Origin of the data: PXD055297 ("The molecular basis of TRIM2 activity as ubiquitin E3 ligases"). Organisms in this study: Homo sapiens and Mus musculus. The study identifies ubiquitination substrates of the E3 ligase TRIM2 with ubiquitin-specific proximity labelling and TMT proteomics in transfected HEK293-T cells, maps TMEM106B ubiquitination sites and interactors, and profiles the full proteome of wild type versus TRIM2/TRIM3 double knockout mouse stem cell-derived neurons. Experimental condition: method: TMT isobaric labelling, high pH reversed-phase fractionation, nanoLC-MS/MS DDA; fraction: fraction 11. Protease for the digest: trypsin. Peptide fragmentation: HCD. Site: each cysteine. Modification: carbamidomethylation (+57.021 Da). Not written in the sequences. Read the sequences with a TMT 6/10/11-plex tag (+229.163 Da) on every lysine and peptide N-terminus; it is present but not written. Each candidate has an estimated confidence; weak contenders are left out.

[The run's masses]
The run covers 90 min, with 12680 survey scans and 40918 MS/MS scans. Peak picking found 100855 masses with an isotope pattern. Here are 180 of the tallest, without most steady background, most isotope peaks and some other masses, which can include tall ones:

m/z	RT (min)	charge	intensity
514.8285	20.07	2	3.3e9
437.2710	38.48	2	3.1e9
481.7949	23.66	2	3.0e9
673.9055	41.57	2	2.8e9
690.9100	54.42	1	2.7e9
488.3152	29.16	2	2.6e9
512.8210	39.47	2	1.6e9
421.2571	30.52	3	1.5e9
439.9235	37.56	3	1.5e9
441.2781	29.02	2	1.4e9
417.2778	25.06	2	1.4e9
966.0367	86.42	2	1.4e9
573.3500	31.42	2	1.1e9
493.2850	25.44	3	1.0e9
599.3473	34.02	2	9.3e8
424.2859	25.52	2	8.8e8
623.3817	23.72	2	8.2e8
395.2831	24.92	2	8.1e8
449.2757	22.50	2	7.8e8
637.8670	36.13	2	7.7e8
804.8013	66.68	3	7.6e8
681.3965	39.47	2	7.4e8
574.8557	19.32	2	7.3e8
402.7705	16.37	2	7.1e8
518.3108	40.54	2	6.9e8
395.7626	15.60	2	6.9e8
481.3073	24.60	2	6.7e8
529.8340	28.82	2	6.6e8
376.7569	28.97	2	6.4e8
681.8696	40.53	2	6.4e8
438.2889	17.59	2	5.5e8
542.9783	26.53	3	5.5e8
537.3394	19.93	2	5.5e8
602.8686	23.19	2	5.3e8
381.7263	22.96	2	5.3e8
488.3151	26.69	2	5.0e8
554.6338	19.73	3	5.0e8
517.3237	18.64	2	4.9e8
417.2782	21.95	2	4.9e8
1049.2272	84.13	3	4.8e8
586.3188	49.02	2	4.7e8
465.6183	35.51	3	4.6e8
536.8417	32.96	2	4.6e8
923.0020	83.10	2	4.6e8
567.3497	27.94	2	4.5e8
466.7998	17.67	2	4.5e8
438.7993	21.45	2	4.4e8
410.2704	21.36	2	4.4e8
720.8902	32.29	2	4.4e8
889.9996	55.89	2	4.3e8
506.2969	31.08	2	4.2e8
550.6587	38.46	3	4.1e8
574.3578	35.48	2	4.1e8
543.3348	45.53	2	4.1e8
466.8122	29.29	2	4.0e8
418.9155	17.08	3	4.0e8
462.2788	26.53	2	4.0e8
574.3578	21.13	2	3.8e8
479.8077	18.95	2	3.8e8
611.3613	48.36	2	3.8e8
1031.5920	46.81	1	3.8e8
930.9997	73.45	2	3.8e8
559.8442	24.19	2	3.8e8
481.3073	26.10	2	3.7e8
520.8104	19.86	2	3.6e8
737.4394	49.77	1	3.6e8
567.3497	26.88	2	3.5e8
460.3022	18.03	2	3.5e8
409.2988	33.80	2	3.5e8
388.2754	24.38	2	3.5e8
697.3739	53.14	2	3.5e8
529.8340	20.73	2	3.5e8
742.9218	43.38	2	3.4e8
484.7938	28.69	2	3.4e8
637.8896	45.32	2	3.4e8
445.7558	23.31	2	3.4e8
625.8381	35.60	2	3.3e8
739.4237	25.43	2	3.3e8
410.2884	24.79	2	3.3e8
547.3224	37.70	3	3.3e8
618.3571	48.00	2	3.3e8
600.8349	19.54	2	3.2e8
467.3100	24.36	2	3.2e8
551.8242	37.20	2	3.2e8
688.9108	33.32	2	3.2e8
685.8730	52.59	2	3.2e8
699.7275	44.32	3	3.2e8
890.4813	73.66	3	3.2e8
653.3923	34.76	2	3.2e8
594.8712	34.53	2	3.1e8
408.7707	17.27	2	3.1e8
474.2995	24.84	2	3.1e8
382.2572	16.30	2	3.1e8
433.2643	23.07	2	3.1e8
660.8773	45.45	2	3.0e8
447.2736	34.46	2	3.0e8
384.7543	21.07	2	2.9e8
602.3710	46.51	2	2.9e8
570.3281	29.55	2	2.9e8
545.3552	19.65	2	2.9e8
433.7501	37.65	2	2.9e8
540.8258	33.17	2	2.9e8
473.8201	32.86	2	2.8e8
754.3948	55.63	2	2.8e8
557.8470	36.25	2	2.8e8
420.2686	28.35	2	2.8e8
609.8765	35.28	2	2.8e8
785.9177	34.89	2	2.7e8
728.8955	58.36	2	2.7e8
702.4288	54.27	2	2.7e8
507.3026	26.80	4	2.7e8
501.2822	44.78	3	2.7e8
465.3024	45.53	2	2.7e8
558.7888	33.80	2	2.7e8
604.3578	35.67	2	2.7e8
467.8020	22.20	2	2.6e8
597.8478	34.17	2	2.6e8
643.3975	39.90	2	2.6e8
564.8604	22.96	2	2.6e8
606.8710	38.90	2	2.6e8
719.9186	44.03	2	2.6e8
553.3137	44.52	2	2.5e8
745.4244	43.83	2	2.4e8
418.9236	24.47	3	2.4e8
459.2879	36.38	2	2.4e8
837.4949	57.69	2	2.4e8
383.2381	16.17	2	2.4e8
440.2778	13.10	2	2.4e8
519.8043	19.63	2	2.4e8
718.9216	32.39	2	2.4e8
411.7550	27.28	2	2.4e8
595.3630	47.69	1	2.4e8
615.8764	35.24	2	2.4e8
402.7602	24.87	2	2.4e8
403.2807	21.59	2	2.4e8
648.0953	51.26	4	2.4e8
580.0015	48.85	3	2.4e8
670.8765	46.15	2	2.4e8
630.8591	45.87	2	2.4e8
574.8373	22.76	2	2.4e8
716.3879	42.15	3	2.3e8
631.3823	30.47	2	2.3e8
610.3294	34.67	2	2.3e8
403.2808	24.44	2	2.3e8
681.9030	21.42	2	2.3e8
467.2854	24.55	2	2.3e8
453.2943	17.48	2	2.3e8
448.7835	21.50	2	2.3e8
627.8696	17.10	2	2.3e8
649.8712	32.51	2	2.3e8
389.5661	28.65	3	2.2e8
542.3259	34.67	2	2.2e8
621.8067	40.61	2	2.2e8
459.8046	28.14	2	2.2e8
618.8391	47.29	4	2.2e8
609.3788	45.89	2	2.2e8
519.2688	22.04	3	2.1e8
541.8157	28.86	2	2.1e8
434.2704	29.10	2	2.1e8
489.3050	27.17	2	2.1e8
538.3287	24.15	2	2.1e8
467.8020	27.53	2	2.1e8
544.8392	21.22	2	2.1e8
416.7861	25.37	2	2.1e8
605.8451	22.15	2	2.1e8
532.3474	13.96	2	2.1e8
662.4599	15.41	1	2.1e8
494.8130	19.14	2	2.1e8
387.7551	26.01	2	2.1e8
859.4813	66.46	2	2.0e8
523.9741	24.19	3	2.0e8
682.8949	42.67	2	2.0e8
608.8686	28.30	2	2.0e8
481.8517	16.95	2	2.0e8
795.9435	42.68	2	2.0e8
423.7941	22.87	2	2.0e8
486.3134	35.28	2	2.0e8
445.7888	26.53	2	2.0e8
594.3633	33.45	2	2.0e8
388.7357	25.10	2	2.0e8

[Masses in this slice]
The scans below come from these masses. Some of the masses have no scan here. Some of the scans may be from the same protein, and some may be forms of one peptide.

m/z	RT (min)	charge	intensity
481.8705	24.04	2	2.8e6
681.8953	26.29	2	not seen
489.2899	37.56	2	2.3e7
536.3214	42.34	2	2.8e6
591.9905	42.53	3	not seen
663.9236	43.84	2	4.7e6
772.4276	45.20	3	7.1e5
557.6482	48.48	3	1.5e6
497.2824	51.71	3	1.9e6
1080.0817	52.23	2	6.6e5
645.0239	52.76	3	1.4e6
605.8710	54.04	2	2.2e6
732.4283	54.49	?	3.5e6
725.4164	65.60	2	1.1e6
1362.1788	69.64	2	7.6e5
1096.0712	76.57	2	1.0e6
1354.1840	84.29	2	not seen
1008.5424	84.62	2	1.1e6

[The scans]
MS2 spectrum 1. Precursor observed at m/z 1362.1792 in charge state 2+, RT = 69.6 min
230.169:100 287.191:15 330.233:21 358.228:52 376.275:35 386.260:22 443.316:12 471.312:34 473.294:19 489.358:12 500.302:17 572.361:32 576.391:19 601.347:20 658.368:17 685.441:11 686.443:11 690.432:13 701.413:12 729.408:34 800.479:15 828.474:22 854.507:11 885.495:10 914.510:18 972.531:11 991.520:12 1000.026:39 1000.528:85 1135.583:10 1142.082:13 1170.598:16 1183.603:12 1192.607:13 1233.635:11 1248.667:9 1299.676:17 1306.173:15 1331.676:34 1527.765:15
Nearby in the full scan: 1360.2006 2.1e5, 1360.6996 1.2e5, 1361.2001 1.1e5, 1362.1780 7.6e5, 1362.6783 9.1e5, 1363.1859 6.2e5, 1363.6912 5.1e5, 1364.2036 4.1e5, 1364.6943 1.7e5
Best candidate: QITLNDM(+15.99)ESVDSEYYNSLK
P(correct): 0.99
Source protein: E3 ubiquitin-protein ligase NEDD4-like (Nedd4l, Q8CFI0)
Peaks accounted for: 230.169 = whole tag | 330.233 = a1 | 358.228 = b1 | 376.275 = y1 | 443.316 = a2 | 471.312 = b2 | 489.358 = y2 | 572.361 = b3 | 576.391 = y3 | 685.441 = b4 | 690.432 = y4 | 914.510 = b6

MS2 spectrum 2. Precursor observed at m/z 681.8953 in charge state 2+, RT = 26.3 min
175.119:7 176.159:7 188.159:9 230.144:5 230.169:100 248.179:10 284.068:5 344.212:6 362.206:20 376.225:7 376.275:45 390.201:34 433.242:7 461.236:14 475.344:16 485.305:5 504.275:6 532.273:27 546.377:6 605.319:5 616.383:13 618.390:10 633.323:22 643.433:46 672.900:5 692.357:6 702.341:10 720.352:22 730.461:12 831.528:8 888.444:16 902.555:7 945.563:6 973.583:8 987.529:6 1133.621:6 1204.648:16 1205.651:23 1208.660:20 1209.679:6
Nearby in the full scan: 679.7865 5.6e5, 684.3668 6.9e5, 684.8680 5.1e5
Best candidate: CAATSPAVK
P(correct): 0.99
Source protein: Upstream-binding protein 1 (Ubp1, Q811S7) (or a close relative)
Peaks accounted for: 230.169 = whole tag | 362.206 = a1 | 376.275 = y1 | 390.201 = b1 | 433.242 = a2 | 461.236 = b2 | 475.344 = y2 | 504.275 = a3 | 532.273 = b3 | 546.377 = y3 | 633.323 = b4 | 643.433 = y4 | 672.900 = p-H2O(2+) | 692.357 = a5 | 702.341 = b5-H2O | 720.352 = b5 | 730.461 = y5 | 888.444 = b7 | 902.555 = y7 | 973.583 = y8 | 987.529 = b8

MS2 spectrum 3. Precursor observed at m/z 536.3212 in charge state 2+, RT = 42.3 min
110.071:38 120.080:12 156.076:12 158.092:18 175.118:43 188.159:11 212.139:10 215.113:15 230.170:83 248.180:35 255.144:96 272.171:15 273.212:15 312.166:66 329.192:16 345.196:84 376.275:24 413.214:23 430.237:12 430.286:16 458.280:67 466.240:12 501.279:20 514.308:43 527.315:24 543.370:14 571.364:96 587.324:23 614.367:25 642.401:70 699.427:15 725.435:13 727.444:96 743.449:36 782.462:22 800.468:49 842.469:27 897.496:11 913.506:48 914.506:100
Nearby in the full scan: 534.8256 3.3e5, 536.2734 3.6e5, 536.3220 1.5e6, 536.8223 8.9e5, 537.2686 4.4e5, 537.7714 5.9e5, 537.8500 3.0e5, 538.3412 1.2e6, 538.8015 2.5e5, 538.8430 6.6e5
Best candidate: DLLATGPR
P(correct): 0.99
Source protein: Kinesin-like protein KIFC1 (Kifc1, Q9QWT9)
Peaks accounted for: 158.092 = y1-NH3 | 175.118 = y1 | 230.170 = whole tag | 255.144 = y2-NH3 | 272.171 = y2 | 312.166 = y3-NH3 | 329.192 = y3 | 345.196 = b1 | 413.214 = y4-NH3 | 430.237 = y4 | 430.286 = a2 | 458.280 = b2 | 501.279 = y5 | 527.315 = p-H2O(2+) | 543.370 = a3 | 571.364 = b3 | 614.367 = y6 | 642.401 = b4 | 725.435 = b5-H2O | 727.444 = y7 | 743.449 = b5 | 782.462 = b6-H2O | 800.468 = b6

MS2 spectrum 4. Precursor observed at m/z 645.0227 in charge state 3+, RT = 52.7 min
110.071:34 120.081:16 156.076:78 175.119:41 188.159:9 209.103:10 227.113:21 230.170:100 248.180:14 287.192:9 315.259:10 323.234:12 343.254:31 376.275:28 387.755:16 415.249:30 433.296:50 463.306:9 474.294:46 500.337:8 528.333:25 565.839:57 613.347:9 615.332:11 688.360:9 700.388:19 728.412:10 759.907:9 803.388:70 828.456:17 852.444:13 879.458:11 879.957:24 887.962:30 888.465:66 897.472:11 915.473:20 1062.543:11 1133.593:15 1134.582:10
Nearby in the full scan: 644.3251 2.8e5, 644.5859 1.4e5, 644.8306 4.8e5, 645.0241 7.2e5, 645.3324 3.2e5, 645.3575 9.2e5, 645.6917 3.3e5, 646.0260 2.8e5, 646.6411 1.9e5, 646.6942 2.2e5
Best candidate: GQLCDLNEELKR
P(correct): 0.99
Source protein: Kinesin-like protein KIFC1 (Kifc1, Q9QWT9)
Peaks accounted for: 175.119 = y1 | 230.170 = whole tag | 287.192 = b1 | 323.234 = y3(2+) | 387.755 = y4(2+) | 415.249 = b2 | 500.337 = a3 | 528.333 = b3 | 565.839 = y7(2+) | 688.360 = b4 | 759.907 = y10(2+) | 803.388 = b5

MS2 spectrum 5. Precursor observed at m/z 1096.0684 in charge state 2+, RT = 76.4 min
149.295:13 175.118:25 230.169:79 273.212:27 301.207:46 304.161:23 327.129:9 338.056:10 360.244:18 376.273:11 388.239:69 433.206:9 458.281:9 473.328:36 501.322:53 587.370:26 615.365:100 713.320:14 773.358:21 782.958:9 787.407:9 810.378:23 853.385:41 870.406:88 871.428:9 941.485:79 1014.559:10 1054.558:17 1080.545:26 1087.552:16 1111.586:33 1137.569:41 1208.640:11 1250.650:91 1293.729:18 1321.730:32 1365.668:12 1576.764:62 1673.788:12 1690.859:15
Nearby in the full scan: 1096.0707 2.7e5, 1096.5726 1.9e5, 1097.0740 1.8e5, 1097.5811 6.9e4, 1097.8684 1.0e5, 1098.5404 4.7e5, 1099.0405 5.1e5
Best candidate: ASLNPNDLGPLPPGWEER
P(correct): 0.99
Source protein: E3 ubiquitin-protein ligase NEDD4-like (Nedd4l, Q8CFI0)
Peaks accounted for: 175.118 = y1 | 230.169 = whole tag | 273.212 = a1 | 301.207 = b1 | 304.161 = y2 | 327.129 = int(PND) | 360.244 = a2 | 388.239 = b2 | 433.206 = y3 | 473.328 = a3 | 501.322 = b3 | 587.370 = a4 | 615.365 = b4 | 773.358 = y6 | 853.385 = y7-NH3 | 870.406 = y7 | 941.485 = b7 | 1054.558 = b8 | 1080.545 = y9 | 1087.552 = p-NH3(2+) | 1111.586 = b9 | 1137.569 = y10 | 1208.640 = b10 | 1250.650 = y11 | 1293.729 = a11 | 1321.730 = b11 | 1365.668 = y12 | 1576.764 = y14 | 1673.788 = y15-NH3

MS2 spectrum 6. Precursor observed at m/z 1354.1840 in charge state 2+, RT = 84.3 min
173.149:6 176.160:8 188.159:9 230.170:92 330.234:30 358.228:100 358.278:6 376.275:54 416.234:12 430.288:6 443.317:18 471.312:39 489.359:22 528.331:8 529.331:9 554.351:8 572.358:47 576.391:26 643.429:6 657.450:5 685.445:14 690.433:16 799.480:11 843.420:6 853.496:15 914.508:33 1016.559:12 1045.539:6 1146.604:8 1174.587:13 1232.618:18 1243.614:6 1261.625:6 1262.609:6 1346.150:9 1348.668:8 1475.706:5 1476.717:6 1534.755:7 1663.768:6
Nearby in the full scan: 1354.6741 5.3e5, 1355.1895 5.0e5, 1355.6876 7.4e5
Against scan 1, the neutral mass is about 15.99 Da lighter. Recurring here: that scan's b2, b3, b4, b6, y1, y2, y3 and y4.
Best candidate: QITLNDMESVDSEYYNSLK
P(correct): 0.99
Source protein: E3 ubiquitin-protein ligase NEDD4-like (Nedd4l, Q8CFI0)
Peaks accounted for: 230.170 = whole tag | 330.234 = a1 | 358.228 = b1 | 376.275 = y1 | 443.317 = a2 | 471.312 = b2 | 489.359 = y2 | 554.351 = b3-H2O | 572.358 = b3 | 576.391 = y3 | 657.450 = a4 | 685.445 = b4 | 690.433 = y4 | 799.480 = b5 | 853.496 = y5 | 914.508 = b6 | 1016.559 = y6 | 1146.604 = a8 | 1174.587 = b8 | 1243.614 = b9-H2O | 1261.625 = b9

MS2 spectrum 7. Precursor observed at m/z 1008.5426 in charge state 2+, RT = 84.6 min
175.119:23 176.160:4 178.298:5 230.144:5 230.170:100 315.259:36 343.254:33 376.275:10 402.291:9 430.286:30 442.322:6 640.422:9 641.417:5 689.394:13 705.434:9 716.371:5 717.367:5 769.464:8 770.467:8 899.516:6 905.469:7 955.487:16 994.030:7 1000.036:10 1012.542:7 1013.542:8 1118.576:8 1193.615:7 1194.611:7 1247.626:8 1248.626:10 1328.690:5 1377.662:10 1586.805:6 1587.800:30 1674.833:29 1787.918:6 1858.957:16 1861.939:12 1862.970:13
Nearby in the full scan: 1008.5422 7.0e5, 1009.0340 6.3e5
Best candidate: ISPLEENVSESLNSLR
P(correct): 0.99
Source protein: Kinesin-like protein KIFC1 (Kifc1, Q9QWT9)
Peaks accounted for: 175.119 = y1 | 230.170 = whole tag | 315.259 = a1 | 343.254 = b1 | 402.291 = a2 | 430.286 = b2 | 640.422 = b4 | 689.394 = y6 | 769.464 = b5 | 905.469 = y8 | 1000.036 = p-NH3(2+) | 1012.542 = b7 | 1013.542 = b7 isotope | 1118.576 = y10 | 1247.626 = y11 | 1248.626 = y11 isotope | 1586.805 = y14

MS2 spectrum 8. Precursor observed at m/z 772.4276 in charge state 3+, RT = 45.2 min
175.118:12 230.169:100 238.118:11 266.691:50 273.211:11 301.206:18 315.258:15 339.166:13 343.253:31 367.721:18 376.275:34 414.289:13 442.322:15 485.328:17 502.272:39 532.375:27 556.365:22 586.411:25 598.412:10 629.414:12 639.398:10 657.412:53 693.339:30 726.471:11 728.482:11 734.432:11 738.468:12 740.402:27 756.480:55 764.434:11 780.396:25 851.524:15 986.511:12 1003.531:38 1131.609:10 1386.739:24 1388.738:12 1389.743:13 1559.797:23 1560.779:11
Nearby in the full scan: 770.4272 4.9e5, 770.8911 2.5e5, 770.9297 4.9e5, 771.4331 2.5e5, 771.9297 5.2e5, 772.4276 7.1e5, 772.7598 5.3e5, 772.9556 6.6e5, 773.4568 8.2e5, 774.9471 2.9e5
Best candidate: LVNTVPSATAEPGDSDKR
P(correct): 0.99
Source protein: Probable cysteine--tRNA ligase, mitochondrial (Cars2, Q8BYM8)
Peaks accounted for: 175.118 = y1 | 230.169 = whole tag | 266.691 = y2(2+) | 315.258 = a1 | 343.253 = b1 | 367.721 = y4(2+) | 442.322 = b2 | 502.272 = y7(2+) | 532.375 = y2 | 556.365 = b3 | 629.414 = a4 | 639.398 = b4-H2O | 657.412 = b4 | 728.482 = a5 | 734.432 = y4 | 738.468 = b5-H2O | 756.480 = b5 | 780.396 = y13(2+) | 986.511 = y7-NH3 | 1003.531 = y7

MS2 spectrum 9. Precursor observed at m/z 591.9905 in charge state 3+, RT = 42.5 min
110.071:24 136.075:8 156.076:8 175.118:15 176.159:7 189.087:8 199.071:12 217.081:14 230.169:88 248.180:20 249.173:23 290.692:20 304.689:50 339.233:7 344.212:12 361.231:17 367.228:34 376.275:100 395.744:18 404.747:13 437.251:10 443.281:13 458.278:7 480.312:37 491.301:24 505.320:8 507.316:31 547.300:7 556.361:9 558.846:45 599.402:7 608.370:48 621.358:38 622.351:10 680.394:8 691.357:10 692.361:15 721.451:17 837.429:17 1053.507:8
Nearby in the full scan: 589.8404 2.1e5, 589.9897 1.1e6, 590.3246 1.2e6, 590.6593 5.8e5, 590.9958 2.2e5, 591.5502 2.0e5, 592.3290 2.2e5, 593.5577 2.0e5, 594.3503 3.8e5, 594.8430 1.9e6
Best candidate: HLQLSESENMK
P(correct): 0.99
Source protein: Protein Spindly (Spdl1, Q923A2)
Peaks accounted for: 110.071 = immonium H | 189.087 = int(SE-CO) | 199.071 = int(SE-H2O) | 217.081 = int(SE) | 230.169 = whole tag | 304.689 = b3(2+) | 339.233 = a1 | 361.231 = b4(2+) | 367.228 = b1 | 376.275 = y1 | 395.744 = b5-H2O(2+) | 404.747 = b5(2+) | 480.312 = b2 | 507.316 = y2 | 608.370 = b3 | 621.358 = y3 | 721.451 = b4 | 837.429 = y5 | 1053.507 = y7

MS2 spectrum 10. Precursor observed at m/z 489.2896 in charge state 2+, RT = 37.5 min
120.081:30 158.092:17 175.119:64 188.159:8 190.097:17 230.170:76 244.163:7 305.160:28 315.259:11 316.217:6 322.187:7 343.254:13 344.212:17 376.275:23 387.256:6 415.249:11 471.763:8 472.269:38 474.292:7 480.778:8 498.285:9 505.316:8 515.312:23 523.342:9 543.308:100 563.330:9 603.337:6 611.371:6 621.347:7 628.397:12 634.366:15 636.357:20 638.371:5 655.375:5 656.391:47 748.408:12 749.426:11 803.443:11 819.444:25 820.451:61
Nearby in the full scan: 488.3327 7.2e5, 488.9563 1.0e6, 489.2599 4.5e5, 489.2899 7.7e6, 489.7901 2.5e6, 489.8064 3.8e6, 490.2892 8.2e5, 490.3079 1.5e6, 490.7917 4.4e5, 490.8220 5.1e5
Best candidate: NAGAIFR
P(correct): 0.99
Source protein: Protein RRP5 homolog (Pdcd11, Q6NS46)
Peaks accounted for: 120.081 = immonium F | 158.092 = y1-NH3 | 175.119 = y1 | 230.170 = whole tag | 305.160 = y2-NH3 | 316.217 = a1 | 322.187 = y2 | 344.212 = b1 | 387.256 = a2 | 415.249 = b2 | 472.269 = b3 | 480.778 = p-NH3(2+) | 515.312 = a4 | 543.308 = b4 | 563.330 = y5 | 628.397 = a5 | 634.366 = y6 | 656.391 = b5

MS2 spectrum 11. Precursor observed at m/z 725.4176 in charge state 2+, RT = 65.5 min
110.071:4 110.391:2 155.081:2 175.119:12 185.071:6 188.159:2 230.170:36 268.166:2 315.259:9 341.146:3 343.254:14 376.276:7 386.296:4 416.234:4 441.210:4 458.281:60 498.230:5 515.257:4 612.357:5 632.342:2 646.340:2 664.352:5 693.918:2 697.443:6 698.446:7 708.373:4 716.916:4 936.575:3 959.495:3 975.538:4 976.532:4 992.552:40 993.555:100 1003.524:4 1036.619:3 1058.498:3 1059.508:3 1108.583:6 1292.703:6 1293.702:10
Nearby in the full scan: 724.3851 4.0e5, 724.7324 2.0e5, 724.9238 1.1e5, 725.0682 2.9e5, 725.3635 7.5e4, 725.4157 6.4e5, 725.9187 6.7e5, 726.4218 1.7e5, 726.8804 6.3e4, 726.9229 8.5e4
Best candidate: LDPGLPLGPGER
P(correct): 0.90
Source protein: a variant or close relative of Kinesin-like protein KIFC1 (Kifc1, Q9QWT9)
Peaks accounted for: 155.081 = int(PG) | 175.119 = y1 | 230.170 = whole tag | 268.166 = int(PGL) | 315.259 = a1 | 341.146 = int(GPGE) | 343.254 = b1 | 441.210 = y4-NH3 | 458.281 = b2 | 498.230 = y5-NH3 | 515.257 = y5 | 612.357 = b4 | 708.373 = y7-NH3 | 992.552 = y10

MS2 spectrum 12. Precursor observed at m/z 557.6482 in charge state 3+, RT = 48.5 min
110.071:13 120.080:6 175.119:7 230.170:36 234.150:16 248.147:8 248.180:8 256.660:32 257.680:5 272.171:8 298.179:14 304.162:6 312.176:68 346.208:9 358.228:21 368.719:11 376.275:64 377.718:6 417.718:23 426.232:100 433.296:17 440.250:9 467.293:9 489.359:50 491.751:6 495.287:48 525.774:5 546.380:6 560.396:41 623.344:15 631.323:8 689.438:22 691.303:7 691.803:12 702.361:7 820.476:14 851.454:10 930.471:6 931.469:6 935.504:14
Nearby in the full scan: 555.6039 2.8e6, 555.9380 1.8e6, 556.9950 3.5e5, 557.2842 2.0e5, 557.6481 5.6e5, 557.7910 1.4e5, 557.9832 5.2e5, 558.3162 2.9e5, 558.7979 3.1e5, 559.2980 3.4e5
Best candidate: QHQLDMEALK
P(correct): 0.99
Source protein: TRIO and F-actin-binding protein (Triobp, Q99KW3)
Peaks accounted for: 110.071 = immonium H | 230.170 = whole tag | 248.147 = b2(2+) | 312.176 = b3(2+) | 358.228 = b1 | 368.719 = b4(2+) | 376.275 = y1 | 417.718 = b5-NH3(2+) | 426.232 = b5(2+) | 467.293 = a2 | 489.359 = y2 | 491.751 = b6(2+) | 495.287 = b2 | 560.396 = y3 | 623.344 = b3 | 689.438 = y4 | 820.476 = y5 | 851.454 = b5 | 935.504 = y6

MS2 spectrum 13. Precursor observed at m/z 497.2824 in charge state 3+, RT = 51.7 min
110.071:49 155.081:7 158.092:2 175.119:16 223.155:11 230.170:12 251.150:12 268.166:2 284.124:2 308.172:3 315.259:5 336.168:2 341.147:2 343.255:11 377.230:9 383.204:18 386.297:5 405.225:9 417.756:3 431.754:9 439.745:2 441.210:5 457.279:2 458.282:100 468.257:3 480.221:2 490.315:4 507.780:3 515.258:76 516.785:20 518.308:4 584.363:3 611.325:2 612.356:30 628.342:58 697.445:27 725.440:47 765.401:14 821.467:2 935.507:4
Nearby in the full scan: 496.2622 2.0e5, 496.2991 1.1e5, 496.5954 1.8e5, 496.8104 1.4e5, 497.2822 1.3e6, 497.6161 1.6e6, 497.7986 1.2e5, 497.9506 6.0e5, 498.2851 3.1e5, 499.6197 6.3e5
Best candidate: LDPGLHLGPGER
P(correct): 0.99
Source protein: Kinesin-like protein KIFC1 (Kifc1, Q9QWT9)
Peaks accounted for: 110.071 = immonium H | 155.081 = int(PG) | 158.092 = y1-NH3 | 175.119 = y1 | 223.155 = int(LH-CO) | 230.170 = whole tag | 251.150 = int(LH) | 268.166 = int(PGL) | 284.124 = int(PGE) | 308.172 = int(GLH) | 315.259 = a1 | 341.147 = int(GPGE) | 343.255 = b1 | 383.204 = y7(2+) | 405.225 = int(PGLH) | 431.754 = b6(2+) | 439.745 = y8(2+) | 441.210 = y4-NH3 | 458.282 = b2 | 468.257 = y9(2+) | 507.780 = y10-H2O(2+) | 515.258 = y5 | 516.785 = y10(2+) | 518.308 = int(PGLHL) | 584.363 = a4 | 612.356 = b4 | 628.342 = y6 | 697.445 = a5 | 725.440 = b5 | 765.401 = y7 | 935.507 = y9

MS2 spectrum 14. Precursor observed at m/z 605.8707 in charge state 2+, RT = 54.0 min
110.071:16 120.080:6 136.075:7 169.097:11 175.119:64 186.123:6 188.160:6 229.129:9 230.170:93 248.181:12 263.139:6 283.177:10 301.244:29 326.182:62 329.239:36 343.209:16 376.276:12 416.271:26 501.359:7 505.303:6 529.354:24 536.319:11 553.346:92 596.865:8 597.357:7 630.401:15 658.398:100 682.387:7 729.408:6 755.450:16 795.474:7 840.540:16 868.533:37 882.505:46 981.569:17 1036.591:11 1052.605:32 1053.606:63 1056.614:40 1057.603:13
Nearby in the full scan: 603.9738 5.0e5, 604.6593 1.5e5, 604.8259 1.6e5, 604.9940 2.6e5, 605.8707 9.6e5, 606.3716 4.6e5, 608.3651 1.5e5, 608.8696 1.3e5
Best candidate: VSLEPLPAR
P(correct): 0.99
Source protein: Ubinuclein-2 (Ubn2, Q80WC1)
Peaks accounted for: 169.097 = int(PA) | 175.119 = y1 | 229.129 = y2-NH3 | 230.170 = whole tag | 301.244 = a1 | 326.182 = y3-NH3 | 329.239 = b1 | 343.209 = y3 | 416.271 = b2 | 501.359 = a3 | 529.354 = b3 | 536.319 = y5-NH3 | 553.346 = y5 | 596.865 = p-H2O(2+) | 597.357 = p-NH3(2+) | 630.401 = a4 | 658.398 = b4 | 682.387 = y6 | 755.450 = b5 | 795.474 = y7 | 840.540 = a6 | 868.533 = b6 | 882.505 = y8

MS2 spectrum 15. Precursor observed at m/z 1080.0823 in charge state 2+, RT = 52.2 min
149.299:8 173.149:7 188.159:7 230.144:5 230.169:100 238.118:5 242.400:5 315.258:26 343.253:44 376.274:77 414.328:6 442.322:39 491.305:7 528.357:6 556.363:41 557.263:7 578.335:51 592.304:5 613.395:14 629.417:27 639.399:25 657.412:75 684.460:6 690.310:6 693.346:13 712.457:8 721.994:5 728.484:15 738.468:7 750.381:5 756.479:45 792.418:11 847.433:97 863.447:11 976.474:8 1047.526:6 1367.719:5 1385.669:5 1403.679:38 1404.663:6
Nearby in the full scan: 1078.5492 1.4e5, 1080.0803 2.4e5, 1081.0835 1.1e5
Against scan 8, this peptide measures about 156.11 Da lighter. The peaks in common include scan 8's b1, b2, b3, b4 and b5. Moved by the same mass: that scan's y2 to 376.274 (y1 here), y4 to 578.335 (y3 here), y7 to 847.433 (y6 here).
Best candidate: LVNTVPSATAEPGDSDK
P(correct): 0.99
Source protein: Probable cysteine--tRNA ligase, mitochondrial (Cars2, Q8BYM8)
Peaks accounted for: 230.169 = whole tag | 315.258 = a1 | 343.253 = b1 | 376.274 = y1 | 414.328 = a2 | 442.322 = b2 | 491.305 = y2 | 556.363 = b3 | 578.335 = y3 | 629.417 = a4 | 639.399 = b4-H2O | 657.412 = b4 | 693.346 = y12-H2O(2+) | 728.484 = a5 | 738.468 = b5-H2O | 750.381 = y5 | 756.479 = b5 | 847.433 = y6 | 976.474 = y7 | 1385.669 = y12-H2O | 1403.679 = y12

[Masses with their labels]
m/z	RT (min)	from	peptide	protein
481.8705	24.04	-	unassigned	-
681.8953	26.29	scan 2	CAATSPAVK	Ubp1 (or a close relative)
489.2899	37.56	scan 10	NAGAIFR	Pdcd11
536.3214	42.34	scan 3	DLLATGPR	Kifc1
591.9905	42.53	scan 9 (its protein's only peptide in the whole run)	HLQLSESENMK	Spdl1 (rests on one peptide)
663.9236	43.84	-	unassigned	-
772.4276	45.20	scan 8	LVNTVPSATAEPGDSDKR	Cars2
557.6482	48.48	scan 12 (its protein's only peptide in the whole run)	QHQLDMEALK	Triobp (rests on one peptide)
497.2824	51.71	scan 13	LDPGLHLGPGER	Kifc1
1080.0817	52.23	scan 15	LVNTVPSATAEPGDSDK	Cars2
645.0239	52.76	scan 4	GQLCDLNEELKR	Kifc1
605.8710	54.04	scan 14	VSLEPLPAR	Ubn2
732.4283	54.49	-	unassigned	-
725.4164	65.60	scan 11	LDPGLPLGPGER	a variant or close relative of Kifc1
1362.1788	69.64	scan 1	QITLNDM(+15.99)ESVDSEYYNSLK	Nedd4l
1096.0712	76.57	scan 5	ASLNPNDLGPLPPGWEER	Nedd4l
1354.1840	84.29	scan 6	QITLNDMESVDSEYYNSLK	Nedd4l
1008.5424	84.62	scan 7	ISPLEENVSESLNSLR	Kifc1

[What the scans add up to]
- Scans 1, 5 and 6: 2 peptides of E3 ubiquitin-protein ligase NEDD4-like (Nedd4l, Q8CFI0). These scans cover residues 569-586 and 772-790 of its 1004 residues.
- Scans 3, 4, 7, 11 and 13: 5 peptides of Kinesin-like protein KIFC1 (Kifc1, Q9QWT9) or of its close relatives.
- Scans 8 and 15: 2 peptides of Probable cysteine--tRNA ligase, mitochondrial (Cars2, Q8BYM8). These scans cover residues 192-209 of its 551 residues.